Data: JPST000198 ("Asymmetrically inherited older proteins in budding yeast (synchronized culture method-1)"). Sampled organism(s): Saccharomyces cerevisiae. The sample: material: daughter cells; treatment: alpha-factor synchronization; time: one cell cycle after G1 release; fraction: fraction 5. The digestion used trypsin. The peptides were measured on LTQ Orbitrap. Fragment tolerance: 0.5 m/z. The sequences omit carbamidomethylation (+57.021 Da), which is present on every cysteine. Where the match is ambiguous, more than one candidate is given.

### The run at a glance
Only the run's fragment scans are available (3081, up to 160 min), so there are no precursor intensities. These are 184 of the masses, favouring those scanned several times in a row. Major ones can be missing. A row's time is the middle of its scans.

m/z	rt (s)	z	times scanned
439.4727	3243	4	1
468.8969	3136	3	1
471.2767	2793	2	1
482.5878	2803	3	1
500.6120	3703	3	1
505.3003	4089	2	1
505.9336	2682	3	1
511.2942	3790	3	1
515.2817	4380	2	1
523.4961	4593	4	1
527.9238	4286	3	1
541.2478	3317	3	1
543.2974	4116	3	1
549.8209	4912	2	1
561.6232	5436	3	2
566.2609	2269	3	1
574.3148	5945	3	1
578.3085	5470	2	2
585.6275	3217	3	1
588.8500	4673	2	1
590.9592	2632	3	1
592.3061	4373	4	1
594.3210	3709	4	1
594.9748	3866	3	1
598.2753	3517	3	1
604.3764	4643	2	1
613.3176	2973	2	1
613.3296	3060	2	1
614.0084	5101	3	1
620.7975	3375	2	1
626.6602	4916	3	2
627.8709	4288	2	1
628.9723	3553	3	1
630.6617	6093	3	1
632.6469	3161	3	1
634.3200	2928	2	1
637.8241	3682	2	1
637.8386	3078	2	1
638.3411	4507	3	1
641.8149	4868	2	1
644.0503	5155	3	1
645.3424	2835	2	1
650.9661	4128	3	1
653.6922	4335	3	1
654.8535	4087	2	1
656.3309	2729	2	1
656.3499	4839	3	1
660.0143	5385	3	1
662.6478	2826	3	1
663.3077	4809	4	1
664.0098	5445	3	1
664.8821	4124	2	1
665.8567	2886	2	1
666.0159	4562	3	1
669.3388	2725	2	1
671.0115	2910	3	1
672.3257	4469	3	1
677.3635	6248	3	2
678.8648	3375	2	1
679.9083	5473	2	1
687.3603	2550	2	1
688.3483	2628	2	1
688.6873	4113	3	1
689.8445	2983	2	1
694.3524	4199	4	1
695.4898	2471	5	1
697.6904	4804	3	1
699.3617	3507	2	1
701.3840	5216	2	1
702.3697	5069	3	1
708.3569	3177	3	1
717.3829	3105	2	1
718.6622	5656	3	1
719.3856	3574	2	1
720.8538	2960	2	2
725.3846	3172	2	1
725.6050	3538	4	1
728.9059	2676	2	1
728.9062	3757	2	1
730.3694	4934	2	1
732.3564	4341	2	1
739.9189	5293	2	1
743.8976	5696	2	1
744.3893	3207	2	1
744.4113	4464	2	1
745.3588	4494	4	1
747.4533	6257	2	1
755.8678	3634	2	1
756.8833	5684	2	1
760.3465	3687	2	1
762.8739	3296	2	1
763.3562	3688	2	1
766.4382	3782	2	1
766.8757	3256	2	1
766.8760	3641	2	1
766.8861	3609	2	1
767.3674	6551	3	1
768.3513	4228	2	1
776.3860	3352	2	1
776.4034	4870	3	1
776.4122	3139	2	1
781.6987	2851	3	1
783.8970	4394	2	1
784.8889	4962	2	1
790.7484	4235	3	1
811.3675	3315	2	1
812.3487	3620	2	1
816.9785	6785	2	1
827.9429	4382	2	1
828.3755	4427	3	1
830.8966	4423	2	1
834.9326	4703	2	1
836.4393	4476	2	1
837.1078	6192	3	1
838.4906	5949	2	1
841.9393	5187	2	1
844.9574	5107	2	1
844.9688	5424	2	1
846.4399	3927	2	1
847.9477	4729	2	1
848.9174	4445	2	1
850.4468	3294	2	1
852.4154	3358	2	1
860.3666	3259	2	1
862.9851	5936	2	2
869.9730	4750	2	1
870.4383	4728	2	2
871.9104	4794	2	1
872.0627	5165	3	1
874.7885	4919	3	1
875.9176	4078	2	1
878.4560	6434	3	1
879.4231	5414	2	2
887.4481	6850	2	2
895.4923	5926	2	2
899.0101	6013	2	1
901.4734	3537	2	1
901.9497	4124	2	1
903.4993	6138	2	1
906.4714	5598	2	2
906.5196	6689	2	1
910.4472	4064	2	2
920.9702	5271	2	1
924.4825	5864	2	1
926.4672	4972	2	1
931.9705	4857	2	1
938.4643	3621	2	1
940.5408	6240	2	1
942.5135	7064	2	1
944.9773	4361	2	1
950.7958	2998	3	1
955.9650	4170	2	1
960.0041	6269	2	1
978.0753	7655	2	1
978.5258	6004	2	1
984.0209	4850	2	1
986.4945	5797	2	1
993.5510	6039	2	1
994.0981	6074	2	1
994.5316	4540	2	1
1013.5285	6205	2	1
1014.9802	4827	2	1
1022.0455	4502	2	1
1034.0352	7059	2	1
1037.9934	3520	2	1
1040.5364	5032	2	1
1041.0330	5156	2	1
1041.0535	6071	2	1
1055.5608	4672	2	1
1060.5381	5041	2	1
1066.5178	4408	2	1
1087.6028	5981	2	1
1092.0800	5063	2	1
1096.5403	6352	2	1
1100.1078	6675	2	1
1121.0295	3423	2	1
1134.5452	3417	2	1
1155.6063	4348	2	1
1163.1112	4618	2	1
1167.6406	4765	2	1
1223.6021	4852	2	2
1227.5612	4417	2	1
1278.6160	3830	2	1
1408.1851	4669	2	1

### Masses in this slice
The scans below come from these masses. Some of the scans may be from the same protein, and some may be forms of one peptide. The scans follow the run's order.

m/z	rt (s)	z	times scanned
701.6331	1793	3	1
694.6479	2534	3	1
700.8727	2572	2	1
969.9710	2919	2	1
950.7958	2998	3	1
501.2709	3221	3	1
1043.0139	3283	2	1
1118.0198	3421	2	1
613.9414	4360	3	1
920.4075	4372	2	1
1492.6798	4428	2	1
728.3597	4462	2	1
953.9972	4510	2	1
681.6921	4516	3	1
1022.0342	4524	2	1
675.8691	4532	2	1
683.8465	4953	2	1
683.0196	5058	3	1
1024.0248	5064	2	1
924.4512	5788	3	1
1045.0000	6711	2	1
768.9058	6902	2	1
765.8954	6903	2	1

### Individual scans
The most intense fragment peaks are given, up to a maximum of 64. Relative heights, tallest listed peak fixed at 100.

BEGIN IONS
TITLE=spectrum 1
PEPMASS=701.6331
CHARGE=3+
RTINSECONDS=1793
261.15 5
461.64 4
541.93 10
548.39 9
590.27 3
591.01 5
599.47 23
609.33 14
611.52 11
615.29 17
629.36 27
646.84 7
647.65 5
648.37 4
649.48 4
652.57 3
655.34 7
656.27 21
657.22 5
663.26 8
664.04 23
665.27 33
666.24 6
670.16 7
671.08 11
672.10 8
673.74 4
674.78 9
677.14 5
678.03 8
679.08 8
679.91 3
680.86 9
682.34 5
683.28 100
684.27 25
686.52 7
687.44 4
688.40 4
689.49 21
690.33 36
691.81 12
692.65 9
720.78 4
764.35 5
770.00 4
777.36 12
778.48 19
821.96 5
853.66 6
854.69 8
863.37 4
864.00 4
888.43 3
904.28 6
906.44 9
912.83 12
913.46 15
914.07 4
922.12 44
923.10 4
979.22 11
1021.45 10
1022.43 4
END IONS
Annotated peaks:
y5 548.39
y6 +D 663.26
y7 +N 777.36
y8 +E 906.44
y9 +D 1021.45
b6 764.35
b9++ +TGC 541.93
b10++ +D 599.47
b12++ +EN 720.78
b13++ +D 778.48
b14++ +S 821.96
b17++ +TVN 979.22
y8-H2O 888.43
y16+++ or b16+++ 615.29
b11++ or y17+++ 664.04
b16-H2O++ or y16-H2O++ 912.83
y16++ or b16++ 922.12
y9 13C 1022.43
Best candidate: IFHNHDTGCDENDSTVNK
Certainty: 99%

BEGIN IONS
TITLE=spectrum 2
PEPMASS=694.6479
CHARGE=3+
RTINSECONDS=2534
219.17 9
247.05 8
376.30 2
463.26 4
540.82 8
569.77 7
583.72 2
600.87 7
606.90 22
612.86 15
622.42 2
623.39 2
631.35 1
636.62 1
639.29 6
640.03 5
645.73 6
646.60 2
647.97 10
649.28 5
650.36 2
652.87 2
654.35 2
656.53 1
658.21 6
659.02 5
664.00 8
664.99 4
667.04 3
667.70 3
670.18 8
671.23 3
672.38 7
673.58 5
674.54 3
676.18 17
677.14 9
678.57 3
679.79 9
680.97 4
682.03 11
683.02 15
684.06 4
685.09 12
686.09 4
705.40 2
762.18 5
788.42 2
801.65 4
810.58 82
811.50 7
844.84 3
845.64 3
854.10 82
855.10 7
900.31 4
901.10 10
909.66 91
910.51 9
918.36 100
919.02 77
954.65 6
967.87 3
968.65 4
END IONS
Annotated peaks:
y6 685.09
y11++ 647.97
y14++ +PID 810.58
y15++ +S 854.10
y16++ +E 918.36
y16+++ 612.86
y17++ +V 967.87
b2 +FV 247.05
b3 +E 376.30
b4 +S 463.26
a2 219.17
y8 or y16-H2O++ 909.66
y6 13C 686.09
Best candidate: FVESPIDQEQSHHNGSDR
Certainty: 99%

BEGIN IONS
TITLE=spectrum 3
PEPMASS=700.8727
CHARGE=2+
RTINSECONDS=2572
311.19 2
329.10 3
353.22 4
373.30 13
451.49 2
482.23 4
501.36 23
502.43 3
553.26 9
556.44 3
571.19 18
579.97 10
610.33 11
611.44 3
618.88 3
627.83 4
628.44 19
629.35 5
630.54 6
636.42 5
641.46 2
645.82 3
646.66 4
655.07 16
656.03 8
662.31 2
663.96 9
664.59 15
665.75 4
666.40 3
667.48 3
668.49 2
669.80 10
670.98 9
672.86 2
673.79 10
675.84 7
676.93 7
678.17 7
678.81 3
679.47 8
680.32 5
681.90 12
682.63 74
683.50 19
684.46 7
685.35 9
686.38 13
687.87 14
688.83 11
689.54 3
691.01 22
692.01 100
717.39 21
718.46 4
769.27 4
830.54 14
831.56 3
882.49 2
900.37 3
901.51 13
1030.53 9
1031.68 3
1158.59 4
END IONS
Annotated peaks:
y3 +PTR 373.30
y4 +K 501.36
y6 +SE 717.39
y7 +L 830.54
y8 +A 901.51
y9 +E 1030.53
y10 +Q 1158.59
y10++ 579.97
y11++ +I 636.42
b5 571.19
b8 +LSE 900.37
b3-H2O 353.22
b4-H2O 482.23
b5-H2O 553.26
b6-H2O 666.40
b8-H2O 882.49
precursor-H2O++ 692.01
y4 13C 502.43
y6 13C 718.46
y7 13C 831.56
y9 13C 1031.68
Best candidate: EIQEALSEKPTR
Certainty: 99%

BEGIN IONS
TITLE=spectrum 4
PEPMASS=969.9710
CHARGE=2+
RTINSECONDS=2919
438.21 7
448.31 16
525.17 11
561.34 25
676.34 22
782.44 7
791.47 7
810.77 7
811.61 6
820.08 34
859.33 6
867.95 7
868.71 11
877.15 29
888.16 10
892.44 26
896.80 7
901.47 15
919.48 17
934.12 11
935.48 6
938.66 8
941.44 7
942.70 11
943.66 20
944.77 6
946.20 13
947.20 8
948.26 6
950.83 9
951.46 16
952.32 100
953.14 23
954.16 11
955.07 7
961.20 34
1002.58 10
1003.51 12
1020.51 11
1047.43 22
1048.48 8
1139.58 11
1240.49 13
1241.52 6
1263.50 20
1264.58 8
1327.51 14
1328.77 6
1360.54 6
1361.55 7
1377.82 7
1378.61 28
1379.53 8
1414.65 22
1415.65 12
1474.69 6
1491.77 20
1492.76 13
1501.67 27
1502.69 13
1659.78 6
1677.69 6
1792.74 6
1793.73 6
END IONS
Annotated peaks:
y10 1139.58
y12 +ST 1327.51
y13 +S 1414.65
y14 +S 1501.67
y15++ +H 820.08
y16++ +N 877.15
b4 438.21
b5 +S 525.17
y10-H2O++ 561.34
y15-H2O++ 810.77
y16-H2O++ 867.95
b8-H2O 782.44
y11 or b12-NH3 1240.49
precursor-H2O++ 961.20
y13 13C 1415.65
y14 13C 1502.69
Best candidate: SVNHSSSTLQTDDISVDK(+6)
Certainty: 90%

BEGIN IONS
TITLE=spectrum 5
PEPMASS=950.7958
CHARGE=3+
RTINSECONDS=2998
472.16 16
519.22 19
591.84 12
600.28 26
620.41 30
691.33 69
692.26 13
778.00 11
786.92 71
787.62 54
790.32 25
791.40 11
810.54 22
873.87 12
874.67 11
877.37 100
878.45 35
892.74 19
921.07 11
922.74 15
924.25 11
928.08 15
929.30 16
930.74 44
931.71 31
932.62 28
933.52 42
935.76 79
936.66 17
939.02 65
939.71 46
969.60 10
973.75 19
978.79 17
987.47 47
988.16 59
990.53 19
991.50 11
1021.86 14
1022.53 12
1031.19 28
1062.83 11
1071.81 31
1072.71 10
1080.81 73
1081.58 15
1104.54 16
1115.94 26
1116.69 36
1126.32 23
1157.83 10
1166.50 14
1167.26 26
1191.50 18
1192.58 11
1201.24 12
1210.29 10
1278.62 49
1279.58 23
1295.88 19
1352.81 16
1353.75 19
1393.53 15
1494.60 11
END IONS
Annotated peaks:
y5 519.22
y6 +T 620.41
y7 +A 691.33
y8 +V 790.32
y9 +S 877.37
y10 +I 990.53
y11 +N 1104.54
y12 +S 1191.50
y13 +S 1278.62
y14 +D 1393.53
y15 +T 1494.60
y23++ 1126.32
b4 472.16
b5 +K 600.28
b7 +PI 810.54
b11++ 591.84
b15++ 786.92
b17++ +SS 873.87
b18++ +N 930.74
b19++ +I 987.47
b20++ +S 1031.19
b21++ +V 1080.81
b22++ +A 1115.94
b23++ +T 1166.50
b24++ +S 1210.29
b26++ +GN 1295.88
b27++ +N 1352.81
b24-H2O++ 1201.24
b15-H2O++ or b23+++ 778.00
y7 13C 692.26
y9 13C 878.45
y10 13C 991.50
y12 13C 1192.58
y13 13C 1279.58
Best candidate: GREEKPIGSVESSTDSSNISVATSGNNK
Certainty: 99%

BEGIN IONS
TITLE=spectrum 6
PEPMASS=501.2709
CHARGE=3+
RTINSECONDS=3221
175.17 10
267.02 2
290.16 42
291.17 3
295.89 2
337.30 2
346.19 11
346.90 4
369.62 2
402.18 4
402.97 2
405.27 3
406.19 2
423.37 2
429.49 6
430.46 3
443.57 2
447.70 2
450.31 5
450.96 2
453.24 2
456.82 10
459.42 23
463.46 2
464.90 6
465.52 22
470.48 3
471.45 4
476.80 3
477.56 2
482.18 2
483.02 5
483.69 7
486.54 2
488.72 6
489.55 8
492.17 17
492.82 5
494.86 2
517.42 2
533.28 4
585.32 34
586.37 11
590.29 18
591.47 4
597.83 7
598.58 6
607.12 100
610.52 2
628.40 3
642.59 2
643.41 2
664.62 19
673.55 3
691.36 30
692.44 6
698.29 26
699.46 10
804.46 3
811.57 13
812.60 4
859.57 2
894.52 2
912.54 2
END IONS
Annotated peaks:
y1 +R 175.17
y2 +D 290.16
y3 +D 405.27
y4 +K 533.28
y5 +G 590.29
y6 +T 691.36
y6++ 346.19
y7 +I 804.46
y8++ +I 459.42
y12++ 673.55
b5 585.32
b6 +I 698.29
b7 +I 811.57
b8 +T 912.54
b8++ 456.82
b11++ +GKD 607.12
b4-NH3 453.24
b12++ or y12-H2O++ 664.62
b5 13C 586.37
y5 13C 591.47
y6 13C 692.44
b6 13C 699.46
b7 13C 812.60
Best candidate: REAIDIITGKDDR
Certainty: 99%

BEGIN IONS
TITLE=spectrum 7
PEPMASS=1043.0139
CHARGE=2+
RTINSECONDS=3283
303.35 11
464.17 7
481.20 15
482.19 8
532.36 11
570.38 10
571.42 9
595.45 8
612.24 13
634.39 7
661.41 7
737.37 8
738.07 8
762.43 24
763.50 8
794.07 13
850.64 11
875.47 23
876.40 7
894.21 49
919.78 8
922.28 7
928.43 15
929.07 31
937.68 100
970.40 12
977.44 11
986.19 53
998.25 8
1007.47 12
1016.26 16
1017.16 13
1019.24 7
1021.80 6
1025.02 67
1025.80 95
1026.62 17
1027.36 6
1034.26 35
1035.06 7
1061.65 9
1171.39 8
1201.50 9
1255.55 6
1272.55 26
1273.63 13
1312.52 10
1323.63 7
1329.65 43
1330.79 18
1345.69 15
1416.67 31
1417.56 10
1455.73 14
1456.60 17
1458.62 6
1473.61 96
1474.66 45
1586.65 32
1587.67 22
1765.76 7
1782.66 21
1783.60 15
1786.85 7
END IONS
Annotated peaks:
y2 +RK 303.35
y4 +ND 532.36
y5 +E 661.41
y6 +T 762.43
y7 +I 875.47
y9 +GE 1061.65
y11 +PN 1272.55
y12 +G 1329.65
y13 +S 1416.67
y14 +G 1473.61
y14++ 737.37
y15 +I 1586.65
y15++ 794.07
y16++ +I 850.64
y17 +S 1786.85
y17++ 894.21
y18++ +S 937.68
y19++ +P 986.19
b6 612.24
b14 1323.63
b18 1782.66
y11-NH3 1255.55
y12-NH3 1312.52
y14-H2O 1455.73
y14-NH3 1456.60
y18-H2O++ 928.43
b5-H2O 481.20
b11-NH3 1007.47
b18-NH3 1765.76
precursor-H2O++ 1034.26
y6 13C 763.50
y7 13C 876.40
y11 13C 1273.63
y12 13C 1330.79
y13 13C 1417.56
y14 13C 1474.66
y15 13C 1587.67
b18 13C 1783.60
Best candidate: NPSSIIGSGPNGEITENDRK
Certainty: 99%

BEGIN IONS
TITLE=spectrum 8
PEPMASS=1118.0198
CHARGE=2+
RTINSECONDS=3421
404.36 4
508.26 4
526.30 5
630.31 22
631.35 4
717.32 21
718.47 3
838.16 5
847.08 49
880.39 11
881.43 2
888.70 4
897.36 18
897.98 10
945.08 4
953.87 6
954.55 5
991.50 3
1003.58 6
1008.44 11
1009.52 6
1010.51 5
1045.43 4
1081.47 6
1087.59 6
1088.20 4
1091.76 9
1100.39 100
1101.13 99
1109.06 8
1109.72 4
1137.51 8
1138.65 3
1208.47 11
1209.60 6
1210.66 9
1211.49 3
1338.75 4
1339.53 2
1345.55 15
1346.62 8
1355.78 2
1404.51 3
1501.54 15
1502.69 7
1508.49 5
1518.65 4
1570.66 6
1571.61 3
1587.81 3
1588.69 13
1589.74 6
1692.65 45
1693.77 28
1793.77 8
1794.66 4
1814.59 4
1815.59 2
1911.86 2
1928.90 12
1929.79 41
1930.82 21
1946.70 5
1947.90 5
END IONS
Annotated peaks:
y3 +DNR 404.36
y5 +PE 630.31
y6 +S 717.32
y7 +Y 880.39
y8 +Q 1008.44
y9 +E 1137.51
y10 +A 1208.47
y11 +H 1345.55
y14 +PSY 1692.65
y14++ 847.08
y15 +T 1793.77
y15++ 897.36
y16++ +L 953.87
y17++ +V 1003.58
b12 1355.78
b13 +Y 1518.65
y8-NH3 991.50
b5-NH3 526.30
b10-NH3 1081.47
b11-NH3 1210.66
b12-NH3 1338.75
b14-H2O 1587.81
b14-NH3 1588.69
b17-H2O 1928.90
b17-NH3 1929.79
precursor-H2O++ 1109.06
y5 13C 631.35
y6 13C 718.47
y7 13C 881.43
y9 13C 1138.65
b11-NH3 13C 1211.49
y11 13C 1346.62
b14-NH3 13C 1589.74
y14 13C 1693.77
y15 13C 1794.66
b17-NH3 13C 1930.82
Best candidate: QTVLTPSYHAEQYSPEDNR
Certainty: 99%

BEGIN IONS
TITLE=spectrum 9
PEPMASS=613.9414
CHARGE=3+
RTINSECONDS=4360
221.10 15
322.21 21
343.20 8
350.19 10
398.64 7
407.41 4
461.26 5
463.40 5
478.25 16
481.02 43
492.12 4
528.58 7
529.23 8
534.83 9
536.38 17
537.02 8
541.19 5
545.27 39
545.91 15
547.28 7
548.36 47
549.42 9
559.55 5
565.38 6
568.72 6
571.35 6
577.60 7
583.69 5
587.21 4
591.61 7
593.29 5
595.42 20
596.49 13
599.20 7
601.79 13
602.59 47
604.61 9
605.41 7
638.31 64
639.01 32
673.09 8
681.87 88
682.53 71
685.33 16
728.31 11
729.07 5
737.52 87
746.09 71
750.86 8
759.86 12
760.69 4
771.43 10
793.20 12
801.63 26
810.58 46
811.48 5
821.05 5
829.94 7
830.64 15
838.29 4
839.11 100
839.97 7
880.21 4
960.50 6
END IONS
Annotated peaks:
y2 +FR 322.21
y4 +PE 548.36
y5 +H 685.33
y5++ 343.20
y7 +FQ 960.50
y7++ 481.02
y8++ +E 545.27
y9++ +W 638.31
y10++ +S 681.87
y11++ +Q 746.09
y12++ +E 810.58
y13++ +G 839.11
b2 +YG 221.10
b3 +E 350.19
b4 +Q 478.25
b5 +S 565.38
b12++ 759.86
y8-H2O++ 536.38
b4-NH3 461.26
b5-H2O 547.28
b12-H2O++ 750.86
y4 13C 549.42
Best candidate: YGEQSWEFQHPEFR
Certainty: 99%

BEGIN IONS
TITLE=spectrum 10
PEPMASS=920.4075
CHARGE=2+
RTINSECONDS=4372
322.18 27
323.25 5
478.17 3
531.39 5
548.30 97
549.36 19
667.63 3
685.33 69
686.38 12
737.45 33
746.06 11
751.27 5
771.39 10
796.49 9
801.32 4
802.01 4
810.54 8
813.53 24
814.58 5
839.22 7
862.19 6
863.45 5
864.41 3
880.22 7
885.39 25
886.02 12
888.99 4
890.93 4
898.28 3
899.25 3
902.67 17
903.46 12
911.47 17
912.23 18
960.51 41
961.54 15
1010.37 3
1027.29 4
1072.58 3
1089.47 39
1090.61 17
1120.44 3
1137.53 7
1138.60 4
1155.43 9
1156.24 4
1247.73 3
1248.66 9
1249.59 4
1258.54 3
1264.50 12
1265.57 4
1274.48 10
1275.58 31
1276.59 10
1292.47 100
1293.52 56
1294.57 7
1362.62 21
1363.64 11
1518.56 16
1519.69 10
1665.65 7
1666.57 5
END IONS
Same neutral mass as scan 9, at another charge and at about the same time. Shared peaks include scan 9's b4, y4, y5, y7, y11++ and y12++.
Annotated peaks:
y4 548.30
y5 +H 685.33
y6 +Q 813.53
y7 +F 960.51
y8 +E 1089.47
y9 +W 1275.58
y10 +S 1362.62
y11++ +Q 746.06
y12++ +E 810.54
b4 478.17
b6 +SW 751.27
b7 +E 880.22
b8 +F 1027.29
b9 +Q 1155.43
b10 +H 1292.47
b12 +PE 1518.56
b13 +F 1665.65
y4-NH3 531.39
y8-NH3 1072.58
y9-NH3 1258.54
y12-H2O++ 801.32
b7-H2O 862.19
b7-NH3 863.45
b8-NH3 1010.37
b9-H2O 1137.53
b10-H2O 1274.48
a10 1264.50
y2 or a3 322.18
precursor-H2O++ 911.47
precursor-NH3++ 912.23
y4 13C 549.36
y5 13C 686.38
y6 13C 814.58
b7-NH3 13C 864.41
y7 13C 961.54
y8 13C 1090.61
b9-H2O 13C 1138.60
b9 13C 1156.24
y9 13C 1276.59
b10 13C 1293.52
y10 13C 1363.64
b12 13C 1519.69
b13 13C 1666.57
Best candidate: YGEQSWEFQHPEFR
Certainty: 99%

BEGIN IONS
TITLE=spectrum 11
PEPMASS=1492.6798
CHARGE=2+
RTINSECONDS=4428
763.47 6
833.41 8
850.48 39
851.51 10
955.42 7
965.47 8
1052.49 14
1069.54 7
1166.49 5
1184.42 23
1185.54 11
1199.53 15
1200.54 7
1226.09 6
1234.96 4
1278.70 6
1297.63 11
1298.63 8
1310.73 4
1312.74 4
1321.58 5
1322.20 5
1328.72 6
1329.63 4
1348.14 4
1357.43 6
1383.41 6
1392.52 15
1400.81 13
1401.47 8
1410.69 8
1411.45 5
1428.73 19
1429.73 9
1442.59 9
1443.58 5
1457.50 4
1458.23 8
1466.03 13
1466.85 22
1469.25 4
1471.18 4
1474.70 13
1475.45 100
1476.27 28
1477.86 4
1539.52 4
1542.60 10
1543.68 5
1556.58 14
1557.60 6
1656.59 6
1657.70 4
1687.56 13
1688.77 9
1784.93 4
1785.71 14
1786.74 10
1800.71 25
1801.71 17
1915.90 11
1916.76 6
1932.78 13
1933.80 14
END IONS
Annotated peaks:
y7 763.47
y8 +S 850.48
y9 +D 965.47
y11 +FS 1199.53
y12 +E 1328.72
y13 +N 1442.59
y14 +N 1556.58
y15 +M 1687.56
y16 +L 1800.71
y17 +D 1915.90
y24++ 1321.58
y26++ +SA 1400.81
b10 955.42
b11 +N 1069.54
b12 +D 1184.42
b13 +L 1297.63
b14 +M 1428.73
b15 +N 1542.60
b16 +N 1656.59
b17 +E 1785.71
b18 +F 1932.78
y8-NH3 833.41
y14-NH3 1539.52
b12-H2O 1166.49
y10 or b11-NH3 1052.49
y8 13C 851.51
b12 13C 1185.54
y11 13C 1200.54
b13 13C 1298.63
y12 13C 1329.63
b14 13C 1429.73
y13 13C 1443.58
b15 13C 1543.68
y14 13C 1557.60
b16 13C 1657.70
b17 13C 1786.74
y16 13C 1801.71
y17 13C 1916.76
b18 13C 1933.80
Best candidate: LASASSSLTHNDLMNNEFSDSTNNSSLK
Certainty: 99%

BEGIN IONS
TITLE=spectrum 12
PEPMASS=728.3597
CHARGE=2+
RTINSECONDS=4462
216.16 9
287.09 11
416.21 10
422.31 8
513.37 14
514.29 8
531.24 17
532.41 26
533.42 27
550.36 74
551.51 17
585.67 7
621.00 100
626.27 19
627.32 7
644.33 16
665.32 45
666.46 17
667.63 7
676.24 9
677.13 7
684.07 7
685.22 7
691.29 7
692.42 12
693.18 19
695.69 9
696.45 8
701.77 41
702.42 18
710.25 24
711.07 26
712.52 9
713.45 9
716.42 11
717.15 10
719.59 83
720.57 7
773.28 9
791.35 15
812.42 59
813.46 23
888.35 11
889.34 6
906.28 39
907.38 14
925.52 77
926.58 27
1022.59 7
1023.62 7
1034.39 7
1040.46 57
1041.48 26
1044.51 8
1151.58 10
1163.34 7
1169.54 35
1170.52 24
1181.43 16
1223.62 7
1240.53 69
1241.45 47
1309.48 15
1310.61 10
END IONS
Annotated peaks:
y3 +FKK 422.31
y4 +Q 550.36
y5 +D 665.32
y6 +F 812.42
y7 +L 925.52
y8 +D 1040.46
y9 +E 1169.54
y10 +A 1240.53
y10++ 621.00
b2 +SQ 216.16
b3 +A 287.09
b4 +E 416.21
b5 +D 531.24
b6 +L 644.33
b7 +F 791.35
b8 +D 906.28
b9 +Q 1034.39
b10 +F 1181.43
b11 +K 1309.48
y8-H2O 1022.59
y9-H2O 1151.58
y10-NH3 1223.62
b6-H2O 626.27
b7-H2O 773.28
b8-H2O 888.35
b10-H2O 1163.34
precursor-H2O++ 719.59
y4 13C 551.51
y5 13C 666.46
y6 13C 813.46
b8 13C 907.38
y7 13C 926.58
y8 13C 1041.48
y9 13C 1170.52
y10 13C 1241.45
b11 13C 1310.61
Best candidate: SQAEDLFDQFKK
Certainty: 99%

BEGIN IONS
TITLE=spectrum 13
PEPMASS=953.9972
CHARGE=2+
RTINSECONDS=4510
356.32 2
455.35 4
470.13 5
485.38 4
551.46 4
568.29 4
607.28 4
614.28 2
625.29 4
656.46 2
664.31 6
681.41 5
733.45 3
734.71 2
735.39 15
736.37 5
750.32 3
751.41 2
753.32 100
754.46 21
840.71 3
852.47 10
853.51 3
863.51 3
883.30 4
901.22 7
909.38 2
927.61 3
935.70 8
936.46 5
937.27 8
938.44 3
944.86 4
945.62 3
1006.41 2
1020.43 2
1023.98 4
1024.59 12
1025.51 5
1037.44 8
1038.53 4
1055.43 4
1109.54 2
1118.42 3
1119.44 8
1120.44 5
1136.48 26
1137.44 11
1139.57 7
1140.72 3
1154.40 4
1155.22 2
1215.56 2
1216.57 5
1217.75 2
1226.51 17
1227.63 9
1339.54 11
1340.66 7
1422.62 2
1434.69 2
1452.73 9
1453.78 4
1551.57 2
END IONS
Annotated peaks:
y4 470.13
y7 +PGE 753.32
y8 +V 852.47
y10 +AT 1024.59
y11 +D 1139.57
y12 +S 1226.51
y13 +I 1339.54
y14 +I 1452.73
b3 +NLQ 356.32
b4 +V 455.35
b5 +I 568.29
b6 +I 681.41
b10 1055.43
y7-H2O 735.39
y10-H2O 1006.41
y14-H2O 1434.69
b5-NH3 551.46
b6-NH3 664.31
b10-H2O 1037.44
b11-H2O 1136.48
y7 13C 754.46
y8 13C 853.51
y10 13C 1025.51
b11-H2O 13C 1137.44
y11 13C 1140.72
y12 13C 1227.63
y13 13C 1340.66
y14 13C 1453.78
Best candidate: NLQVIISDATVPGEGEHK
Certainty: 99%

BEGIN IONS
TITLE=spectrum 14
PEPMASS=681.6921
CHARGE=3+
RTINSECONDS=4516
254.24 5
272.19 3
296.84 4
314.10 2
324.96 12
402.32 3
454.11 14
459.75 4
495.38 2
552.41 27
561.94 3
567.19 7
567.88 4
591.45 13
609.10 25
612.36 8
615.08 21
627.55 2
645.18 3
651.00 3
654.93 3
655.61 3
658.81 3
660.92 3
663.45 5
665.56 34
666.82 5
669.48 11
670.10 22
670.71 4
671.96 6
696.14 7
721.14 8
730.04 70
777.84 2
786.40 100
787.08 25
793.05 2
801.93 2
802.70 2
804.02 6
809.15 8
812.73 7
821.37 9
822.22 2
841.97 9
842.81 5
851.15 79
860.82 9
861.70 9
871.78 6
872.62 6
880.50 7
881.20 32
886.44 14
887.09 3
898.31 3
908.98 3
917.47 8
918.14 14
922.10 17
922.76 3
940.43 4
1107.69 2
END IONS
Annotated peaks:
y9++ 552.41
y10++ +L 609.10
y11++ +L 665.56
y12++ +E 730.04
y13++ +L 786.40
y14++ +E 851.15
y15++ +A 886.44
y15+++ 591.45
y16++ +A 922.10
y16+++ 615.08
b3 +EAA 272.19
b9 940.43
y12-H2O++ 721.14
y14-H2O++ 841.97
b5-H2O 454.11
Best candidate: EAAAELELLNADHQHILR
Certainty: 99%

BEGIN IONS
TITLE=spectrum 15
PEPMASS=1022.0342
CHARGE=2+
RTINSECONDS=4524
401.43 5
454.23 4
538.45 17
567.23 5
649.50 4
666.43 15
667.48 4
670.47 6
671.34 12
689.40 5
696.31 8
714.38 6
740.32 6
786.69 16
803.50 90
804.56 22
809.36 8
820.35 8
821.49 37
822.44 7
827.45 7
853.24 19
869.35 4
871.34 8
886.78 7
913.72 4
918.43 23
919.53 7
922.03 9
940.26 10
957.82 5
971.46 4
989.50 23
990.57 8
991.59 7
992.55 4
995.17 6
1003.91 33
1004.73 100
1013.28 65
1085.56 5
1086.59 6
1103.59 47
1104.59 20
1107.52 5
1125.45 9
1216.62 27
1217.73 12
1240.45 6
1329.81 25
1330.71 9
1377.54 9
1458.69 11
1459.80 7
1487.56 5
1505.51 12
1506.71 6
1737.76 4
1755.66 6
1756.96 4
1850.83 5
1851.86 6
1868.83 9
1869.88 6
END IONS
The same neutral mass as scan 14, at another charge and at about the same time. Recurring here: scan 14's b9, y13++, y15++ and y16++.
Annotated peaks:
y3 +ILR 401.43
y4 +H 538.45
y5 +Q 666.43
y6 +H 803.50
y7 +D 918.43
y8 +A 989.50
y9 +N 1103.59
y10 +L 1216.62
y11 +L 1329.81
y12 +E 1458.69
y13++ +L 786.69
y15++ +AE 886.78
y16++ +A 922.03
y17++ +A 957.82
b7 714.38
b8 +L 827.45
b9 +L 940.26
b11 +NA 1125.45
b12 +D 1240.45
b13 +H 1377.54
b13++ 689.40
b14 +Q 1505.51
b16 +HI 1755.66
b17 +L 1868.83
y8-H2O 971.46
y9-H2O 1085.56
y9-NH3 1086.59
b5-H2O 454.23
b6-H2O 567.23
b7-H2O 696.31
b8-H2O 809.36
b11-H2O 1107.52
b14-H2O 1487.56
b16-H2O 1737.76
b17-H2O 1850.83
b17-NH3 1851.86
precursor-H2O++ 1013.28
y5 13C 667.48
y6 13C 804.56
y7 13C 919.53
y8 13C 990.57
y9 13C 1104.59
y10 13C 1217.73
y11 13C 1330.71
y12 13C 1459.80
b14 13C 1506.71
b17 13C 1869.88
Best candidate: EAAAELELLNADHQHILR
Certainty: 99%

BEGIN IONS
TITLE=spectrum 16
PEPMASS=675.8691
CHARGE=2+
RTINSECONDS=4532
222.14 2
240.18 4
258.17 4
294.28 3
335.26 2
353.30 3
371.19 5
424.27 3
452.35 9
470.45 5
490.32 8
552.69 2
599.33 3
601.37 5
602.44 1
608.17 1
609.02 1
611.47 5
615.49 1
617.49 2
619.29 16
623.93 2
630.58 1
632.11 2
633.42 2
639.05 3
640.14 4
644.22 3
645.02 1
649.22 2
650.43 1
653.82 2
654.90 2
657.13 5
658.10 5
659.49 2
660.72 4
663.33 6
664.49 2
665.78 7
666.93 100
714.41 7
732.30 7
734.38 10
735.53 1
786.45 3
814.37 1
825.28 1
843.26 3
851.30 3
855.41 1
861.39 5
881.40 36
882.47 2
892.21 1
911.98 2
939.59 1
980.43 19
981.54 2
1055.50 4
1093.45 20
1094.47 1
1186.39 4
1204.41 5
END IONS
Annotated peaks:
y4 490.32
y5 +E 619.29
y6 +D 734.38
y7 +F 881.40
y8 +V 980.43
y9 +L 1093.45
y10++ +K 611.47
b2 +EK 258.17
b3 +L 371.19
b6 +VFD 732.30
b7 +E 861.39
y5-H2O 601.37
b2-H2O 240.18
b3-H2O 353.30
b4-H2O 452.35
b5-H2O 599.33
b6-H2O 714.41
precursor-H2O++ 666.93
y5-H2O 13C 602.44
y6 13C 735.53
y7 13C 882.47
y8 13C 981.54
y9 13C 1094.47
Best candidate: EKLVFDEPFVK
Certainty: 99%

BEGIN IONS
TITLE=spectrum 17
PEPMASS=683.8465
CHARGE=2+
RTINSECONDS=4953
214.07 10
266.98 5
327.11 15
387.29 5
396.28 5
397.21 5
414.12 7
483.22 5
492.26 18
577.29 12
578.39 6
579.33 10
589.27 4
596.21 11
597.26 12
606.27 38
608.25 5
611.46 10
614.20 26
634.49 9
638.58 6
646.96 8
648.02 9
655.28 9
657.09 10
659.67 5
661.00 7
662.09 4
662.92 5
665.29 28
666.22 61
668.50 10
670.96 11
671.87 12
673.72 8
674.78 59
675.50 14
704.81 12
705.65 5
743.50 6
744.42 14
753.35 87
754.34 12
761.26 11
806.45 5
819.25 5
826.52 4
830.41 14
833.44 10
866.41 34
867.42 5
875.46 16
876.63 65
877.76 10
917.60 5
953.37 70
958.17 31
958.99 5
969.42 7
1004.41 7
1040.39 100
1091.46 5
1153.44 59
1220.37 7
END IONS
Annotated peaks:
y4 492.26
y5 +N 606.27
y6 +F 753.35
y7 +L 866.41
y8 +S 953.37
y9 +S 1040.39
y10 +L 1153.44
y10++ 577.29
y11++ +N 634.49
b2 +VN 214.07
b3 +L 327.11
b4 +S 414.12
b6 +SL 614.20
b7 +F 761.26
b8 +N 875.46
b10 +SE 1091.46
y5-NH3 589.27
b4-H2O 396.28
b4-NH3 397.21
b5-H2O 483.22
b6-H2O 596.21
b6-NH3 597.26
b7-H2O 743.50
b7-NH3 744.42
precursor-H2O++ 674.78
y6 13C 754.34
y7 13C 867.42
Best candidate: VNLSSLFNSEEK
Certainty: 99%

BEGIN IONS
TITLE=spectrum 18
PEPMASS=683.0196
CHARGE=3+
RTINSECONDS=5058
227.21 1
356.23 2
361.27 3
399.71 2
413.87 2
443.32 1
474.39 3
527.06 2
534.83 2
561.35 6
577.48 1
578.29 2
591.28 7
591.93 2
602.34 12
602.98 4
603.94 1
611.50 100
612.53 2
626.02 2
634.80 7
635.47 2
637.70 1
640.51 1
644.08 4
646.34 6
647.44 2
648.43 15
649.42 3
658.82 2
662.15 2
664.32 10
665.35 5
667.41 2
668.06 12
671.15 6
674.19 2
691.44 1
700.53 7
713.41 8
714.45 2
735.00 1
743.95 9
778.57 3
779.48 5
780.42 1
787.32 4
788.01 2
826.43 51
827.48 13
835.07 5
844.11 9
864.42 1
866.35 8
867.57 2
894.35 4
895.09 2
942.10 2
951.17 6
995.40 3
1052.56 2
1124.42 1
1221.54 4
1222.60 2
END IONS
Annotated peaks:
y3 +TLK 361.27
y4 +I 474.39
y5 +S 561.35
y6 +S 648.43
y7 +M 779.48
y8 +S 866.35
y9 +E 995.40
y11 +PE 1221.54
y11++ 611.50
y12++ +I 668.06
b6 713.41
b7 +I 826.43
b9 +PE 1052.56
b10++ +E 591.28
b11++ +S 634.80
b12++ +M 700.53
b13++ +S 743.95
b14++ +S 787.32
b15++ +I 844.11
b16++ +T 894.35
b17++ +L 951.17
y11-H2O++ 602.34
y12-H2O++ 658.82
y6 13C 649.42
b6 13C 714.45
y7 13C 780.42
b7 13C 827.48
y11 13C 1222.60
Best candidate: YGHELIIPEESMSSITLK
Certainty: 99%

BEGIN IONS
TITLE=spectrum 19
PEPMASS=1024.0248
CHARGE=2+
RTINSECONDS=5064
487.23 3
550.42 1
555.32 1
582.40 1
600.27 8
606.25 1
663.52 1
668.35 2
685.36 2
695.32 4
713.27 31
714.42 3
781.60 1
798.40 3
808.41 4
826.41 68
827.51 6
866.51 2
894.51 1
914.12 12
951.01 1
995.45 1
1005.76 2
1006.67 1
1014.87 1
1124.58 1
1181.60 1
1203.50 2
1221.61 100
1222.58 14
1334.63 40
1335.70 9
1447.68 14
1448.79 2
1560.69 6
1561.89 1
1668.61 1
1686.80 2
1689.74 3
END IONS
Same neutral mass as scan 18, in a different charge state and at about the same time. Shared peaks include that scan's b6, b7, y8 and y11.
Annotated peaks:
y8 866.51
y11 +PEE 1221.61
y12 +I 1334.63
y13 +I 1447.68
y14 +L 1560.69
y15 +E 1689.74
y16++ +H 914.12
b4 487.23
b5 +L 600.27
b6 +I 713.27
b7 +I 826.41
b10 +PEE 1181.60
b15 1686.80
y11-H2O 1203.50
b6-H2O 695.32
b7-H2O 808.41
a7 798.40
b6 13C 714.42
b7 13C 827.51
y11 13C 1222.58
y12 13C 1335.70
y13 13C 1448.79
Best candidate: YGHELIIPEESMSSITLK
Certainty: 99%

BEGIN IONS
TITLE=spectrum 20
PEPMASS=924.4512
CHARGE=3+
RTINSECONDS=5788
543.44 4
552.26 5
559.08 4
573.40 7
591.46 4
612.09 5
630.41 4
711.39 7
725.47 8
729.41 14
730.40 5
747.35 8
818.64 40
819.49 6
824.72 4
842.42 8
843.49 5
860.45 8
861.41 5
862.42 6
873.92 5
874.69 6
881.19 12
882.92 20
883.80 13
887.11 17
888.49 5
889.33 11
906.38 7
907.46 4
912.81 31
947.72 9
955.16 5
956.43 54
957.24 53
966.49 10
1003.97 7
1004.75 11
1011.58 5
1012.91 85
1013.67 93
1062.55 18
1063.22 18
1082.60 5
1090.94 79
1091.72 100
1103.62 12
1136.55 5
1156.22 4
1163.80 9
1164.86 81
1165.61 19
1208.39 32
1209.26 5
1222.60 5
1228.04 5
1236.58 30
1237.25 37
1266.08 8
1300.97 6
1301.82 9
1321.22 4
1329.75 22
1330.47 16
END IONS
Annotated peaks:
y11 1222.60
y15++ 818.64
y16++ +E 882.92
y17++ +F 956.43
y18++ +I 1012.91
y19++ +V 1062.55
y20++ +G 1090.94
y21++ +F 1164.86
y22++ +S 1208.39
y23++ +G 1236.58
y25++ +GE 1329.75
y25+++ 887.11
b6 591.46
b8 +GV 747.35
b9 +I 860.45
b11 +FE 1136.55
y17-H2O++ 947.72
b8-H2O 729.41
b9-H2O 842.42
b8-H2O 13C 730.40
b9-H2O 13C 843.49
b9 13C 861.41
Best candidate: IGEGSFGVIFEGENILHSCQAQTGSK(+6)
Certainty: 99%

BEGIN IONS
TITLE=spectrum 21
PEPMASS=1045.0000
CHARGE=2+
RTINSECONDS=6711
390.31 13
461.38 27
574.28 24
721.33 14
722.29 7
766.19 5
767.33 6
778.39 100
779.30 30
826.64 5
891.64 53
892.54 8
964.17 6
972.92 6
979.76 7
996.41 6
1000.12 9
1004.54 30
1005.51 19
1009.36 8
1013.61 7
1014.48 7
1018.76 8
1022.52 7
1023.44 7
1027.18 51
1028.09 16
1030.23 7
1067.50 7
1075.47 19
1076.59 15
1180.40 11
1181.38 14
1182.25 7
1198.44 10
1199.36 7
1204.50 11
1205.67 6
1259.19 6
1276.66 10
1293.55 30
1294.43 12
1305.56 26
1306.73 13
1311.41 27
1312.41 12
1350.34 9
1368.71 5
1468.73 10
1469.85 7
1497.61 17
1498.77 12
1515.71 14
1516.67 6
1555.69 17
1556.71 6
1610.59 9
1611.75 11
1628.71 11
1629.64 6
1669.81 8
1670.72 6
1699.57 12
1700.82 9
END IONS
Annotated peaks:
y3 +NEK 390.31
y4 +A 461.38
y5 +I 574.28
y6 +F 721.33
y7 +G 778.39
y8 +L 891.64
y9 +L 1004.54
y10 +A 1075.47
y11 +E 1204.50
y12 +T 1305.56
y13 +Y 1468.73
y14 +S 1555.69
y15 +N 1669.81
y18++ +SGM 972.92
b10 1014.48
b12 +AL 1198.44
b13 +L 1311.41
b14 +G 1368.71
b15 +F 1515.71
b16 +I 1628.71
b17 +A 1699.57
b8-H2O 766.19
b8-NH3 767.33
b10-H2O 996.41
b11-H2O 1067.50
b12-H2O 1180.40
b12-NH3 1181.38
b13-H2O 1293.55
b15-H2O 1497.61
b16-H2O 1610.59
b16-NH3 1611.75
y6 13C 722.29
y7 13C 779.30
y8 13C 892.54
y9 13C 1005.51
y10 13C 1076.59
b12-NH3 13C 1182.25
b12 13C 1199.36
y11 13C 1205.67
b13-H2O 13C 1294.43
y12 13C 1306.73
b13 13C 1312.41
y13 13C 1469.85
b15-H2O 13C 1498.77
b15 13C 1516.67
y14 13C 1556.71
b16 13C 1629.64
y15 13C 1670.72
Best candidate: GSSGMNSYTEALLGFIANEK
Certainty: 99%

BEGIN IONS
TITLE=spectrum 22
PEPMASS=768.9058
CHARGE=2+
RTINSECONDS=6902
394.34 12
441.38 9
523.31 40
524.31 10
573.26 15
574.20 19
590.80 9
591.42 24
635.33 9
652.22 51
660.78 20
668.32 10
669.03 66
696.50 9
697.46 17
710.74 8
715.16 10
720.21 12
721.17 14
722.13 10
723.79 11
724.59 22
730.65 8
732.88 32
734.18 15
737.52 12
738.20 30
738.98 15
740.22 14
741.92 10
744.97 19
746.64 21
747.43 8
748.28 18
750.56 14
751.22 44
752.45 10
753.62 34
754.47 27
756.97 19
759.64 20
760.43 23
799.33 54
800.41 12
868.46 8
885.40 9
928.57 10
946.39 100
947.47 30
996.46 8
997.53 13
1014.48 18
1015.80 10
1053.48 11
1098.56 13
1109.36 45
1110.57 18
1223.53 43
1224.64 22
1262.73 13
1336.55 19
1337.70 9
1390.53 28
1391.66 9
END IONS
Annotated peaks:
y4 523.31
y5 +E 652.22
y6 +F 799.33
y7 +F 946.39
y8 +Y 1109.36
y9 +N 1223.53
y10 +I 1336.55
y10++ 669.03
b6 738.20
b7 +F 885.40
b8 +E 1014.48
b5-H2O 573.26
b5-NH3 574.20
b6-H2O 720.21
b6-NH3 721.17
b8-H2O 996.46
y4 13C 524.31
y6 13C 800.41
y7 13C 947.47
y9 13C 1224.64
y10 13C 1337.70
Best candidate: SIINYFFEELQK(+6)
Certainty: 99%

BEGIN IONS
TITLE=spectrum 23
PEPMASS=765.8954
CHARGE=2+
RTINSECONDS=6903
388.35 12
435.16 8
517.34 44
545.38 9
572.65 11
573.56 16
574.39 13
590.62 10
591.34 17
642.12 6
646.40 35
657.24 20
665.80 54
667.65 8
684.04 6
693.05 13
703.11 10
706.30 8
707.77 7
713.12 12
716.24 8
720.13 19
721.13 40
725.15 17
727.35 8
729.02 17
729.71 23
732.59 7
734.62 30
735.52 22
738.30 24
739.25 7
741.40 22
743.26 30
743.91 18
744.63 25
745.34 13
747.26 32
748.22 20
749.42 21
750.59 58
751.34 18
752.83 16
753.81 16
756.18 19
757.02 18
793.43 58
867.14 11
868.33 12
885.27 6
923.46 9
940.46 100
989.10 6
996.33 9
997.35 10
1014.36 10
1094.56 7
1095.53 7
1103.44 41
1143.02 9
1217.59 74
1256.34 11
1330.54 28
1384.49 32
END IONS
Compared with scan 22, the neutral mass is about 6.02 Da lighter. Shared peaks include scan 22's b6, b7 and b8. Shifted by that mass: scan 22's y4 to 517.34, y5 to 646.40, y6 to 793.43, y7 to 940.46, y8 to 1103.44.
Annotated peaks:
y3 +LQK 388.35
y4 +E 517.34
y5 +E 646.40
y6 +F 793.43
y7 +F 940.46
y8 +Y 1103.44
y9 +N 1217.59
y10 +I 1330.54
y10++ 665.80
b5 591.34
b6 +F 738.30
b7 +F 885.27
b8 +E 1014.36
b11 +ELQ 1384.49
y7-NH3 923.46
b7-NH3 868.33
b8-H2O 996.33
b8-NH3 997.35
b6 13C 739.25
Best candidate: SIINYFFEELQK
Certainty: 99%

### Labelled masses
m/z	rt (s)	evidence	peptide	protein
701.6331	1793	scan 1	IFHNHDTGCDENDSTVNK	ASM4
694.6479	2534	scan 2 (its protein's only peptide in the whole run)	FVESPIDQEQSHHNGSDR	RRT2 (rests on one peptide)
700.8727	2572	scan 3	EIQEALSEKPTR	RPC53
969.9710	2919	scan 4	SVNHSSSTLQTDDISVDK(+6)	PAN1
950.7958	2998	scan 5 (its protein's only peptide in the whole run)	GREEKPIGSVESSTDSSNISVATSGNNK	EAP1 (rests on one peptide)
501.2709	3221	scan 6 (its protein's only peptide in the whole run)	REAIDIITGKDDR	ARO4 (rests on one peptide)
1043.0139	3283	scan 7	NPSSIIGSGPNGEITENDRK	PAN1
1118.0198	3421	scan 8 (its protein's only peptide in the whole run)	QTVLTPSYHAEQYSPEDNR	QNS1 (rests on one peptide)
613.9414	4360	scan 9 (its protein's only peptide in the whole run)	YGEQSWEFQHPEFR	SKN7 (rests on one peptide)
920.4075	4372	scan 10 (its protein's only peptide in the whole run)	YGEQSWEFQHPEFR	SKN7 (rests on one peptide)
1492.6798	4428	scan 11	LASASSSLTHNDLMNNEFSDSTNNSSLK	SYP1
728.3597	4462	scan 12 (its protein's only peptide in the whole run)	SQAEDLFDQFKK	GLO3 (rests on one peptide)
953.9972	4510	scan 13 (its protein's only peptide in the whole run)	NLQVIISDATVPGEGEHK	RAT1 (rests on one peptide)
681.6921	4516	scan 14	EAAAELELLNADHQHILR	RPC53
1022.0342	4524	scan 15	EAAAELELLNADHQHILR	RPC53
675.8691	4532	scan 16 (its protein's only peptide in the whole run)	EKLVFDEPFVK	PDR16 (rests on one peptide)
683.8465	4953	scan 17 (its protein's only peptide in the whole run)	VNLSSLFNSEEK	JIP5 (rests on one peptide)
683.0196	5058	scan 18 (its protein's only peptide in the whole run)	YGHELIIPEESMSSITLK	UBP3 (rests on one peptide)
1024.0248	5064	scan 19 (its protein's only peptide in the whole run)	YGHELIIPEESMSSITLK	UBP3 (rests on one peptide)
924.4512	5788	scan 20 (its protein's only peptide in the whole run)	IGEGSFGVIFEGENILHSCQAQTGSK(+6)	YCK3 (rests on one peptide)
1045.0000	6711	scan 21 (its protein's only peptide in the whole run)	GSSGMNSYTEALLGFIANEK	EXO70 (rests on one peptide)
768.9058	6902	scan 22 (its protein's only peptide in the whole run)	SIINYFFEELQK(+6)	STO1 (rests on one peptide)
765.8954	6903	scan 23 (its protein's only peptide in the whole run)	SIINYFFEELQK	STO1 (rests on one peptide)

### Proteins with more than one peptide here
- Scans 3, 14 and 15: 2 peptides of DNA-directed RNA polymerase III subunit RPC4 (RPC53, P25441). These scans cover residues 218-229 and 275-292 of its 422 residues.
- Scans 4 and 7: 2 peptides of Actin cytoskeleton-regulatory complex protein PAN1 (PAN1, P32521). These scans cover residues 753-770 and 855-874 of its 1480 residues.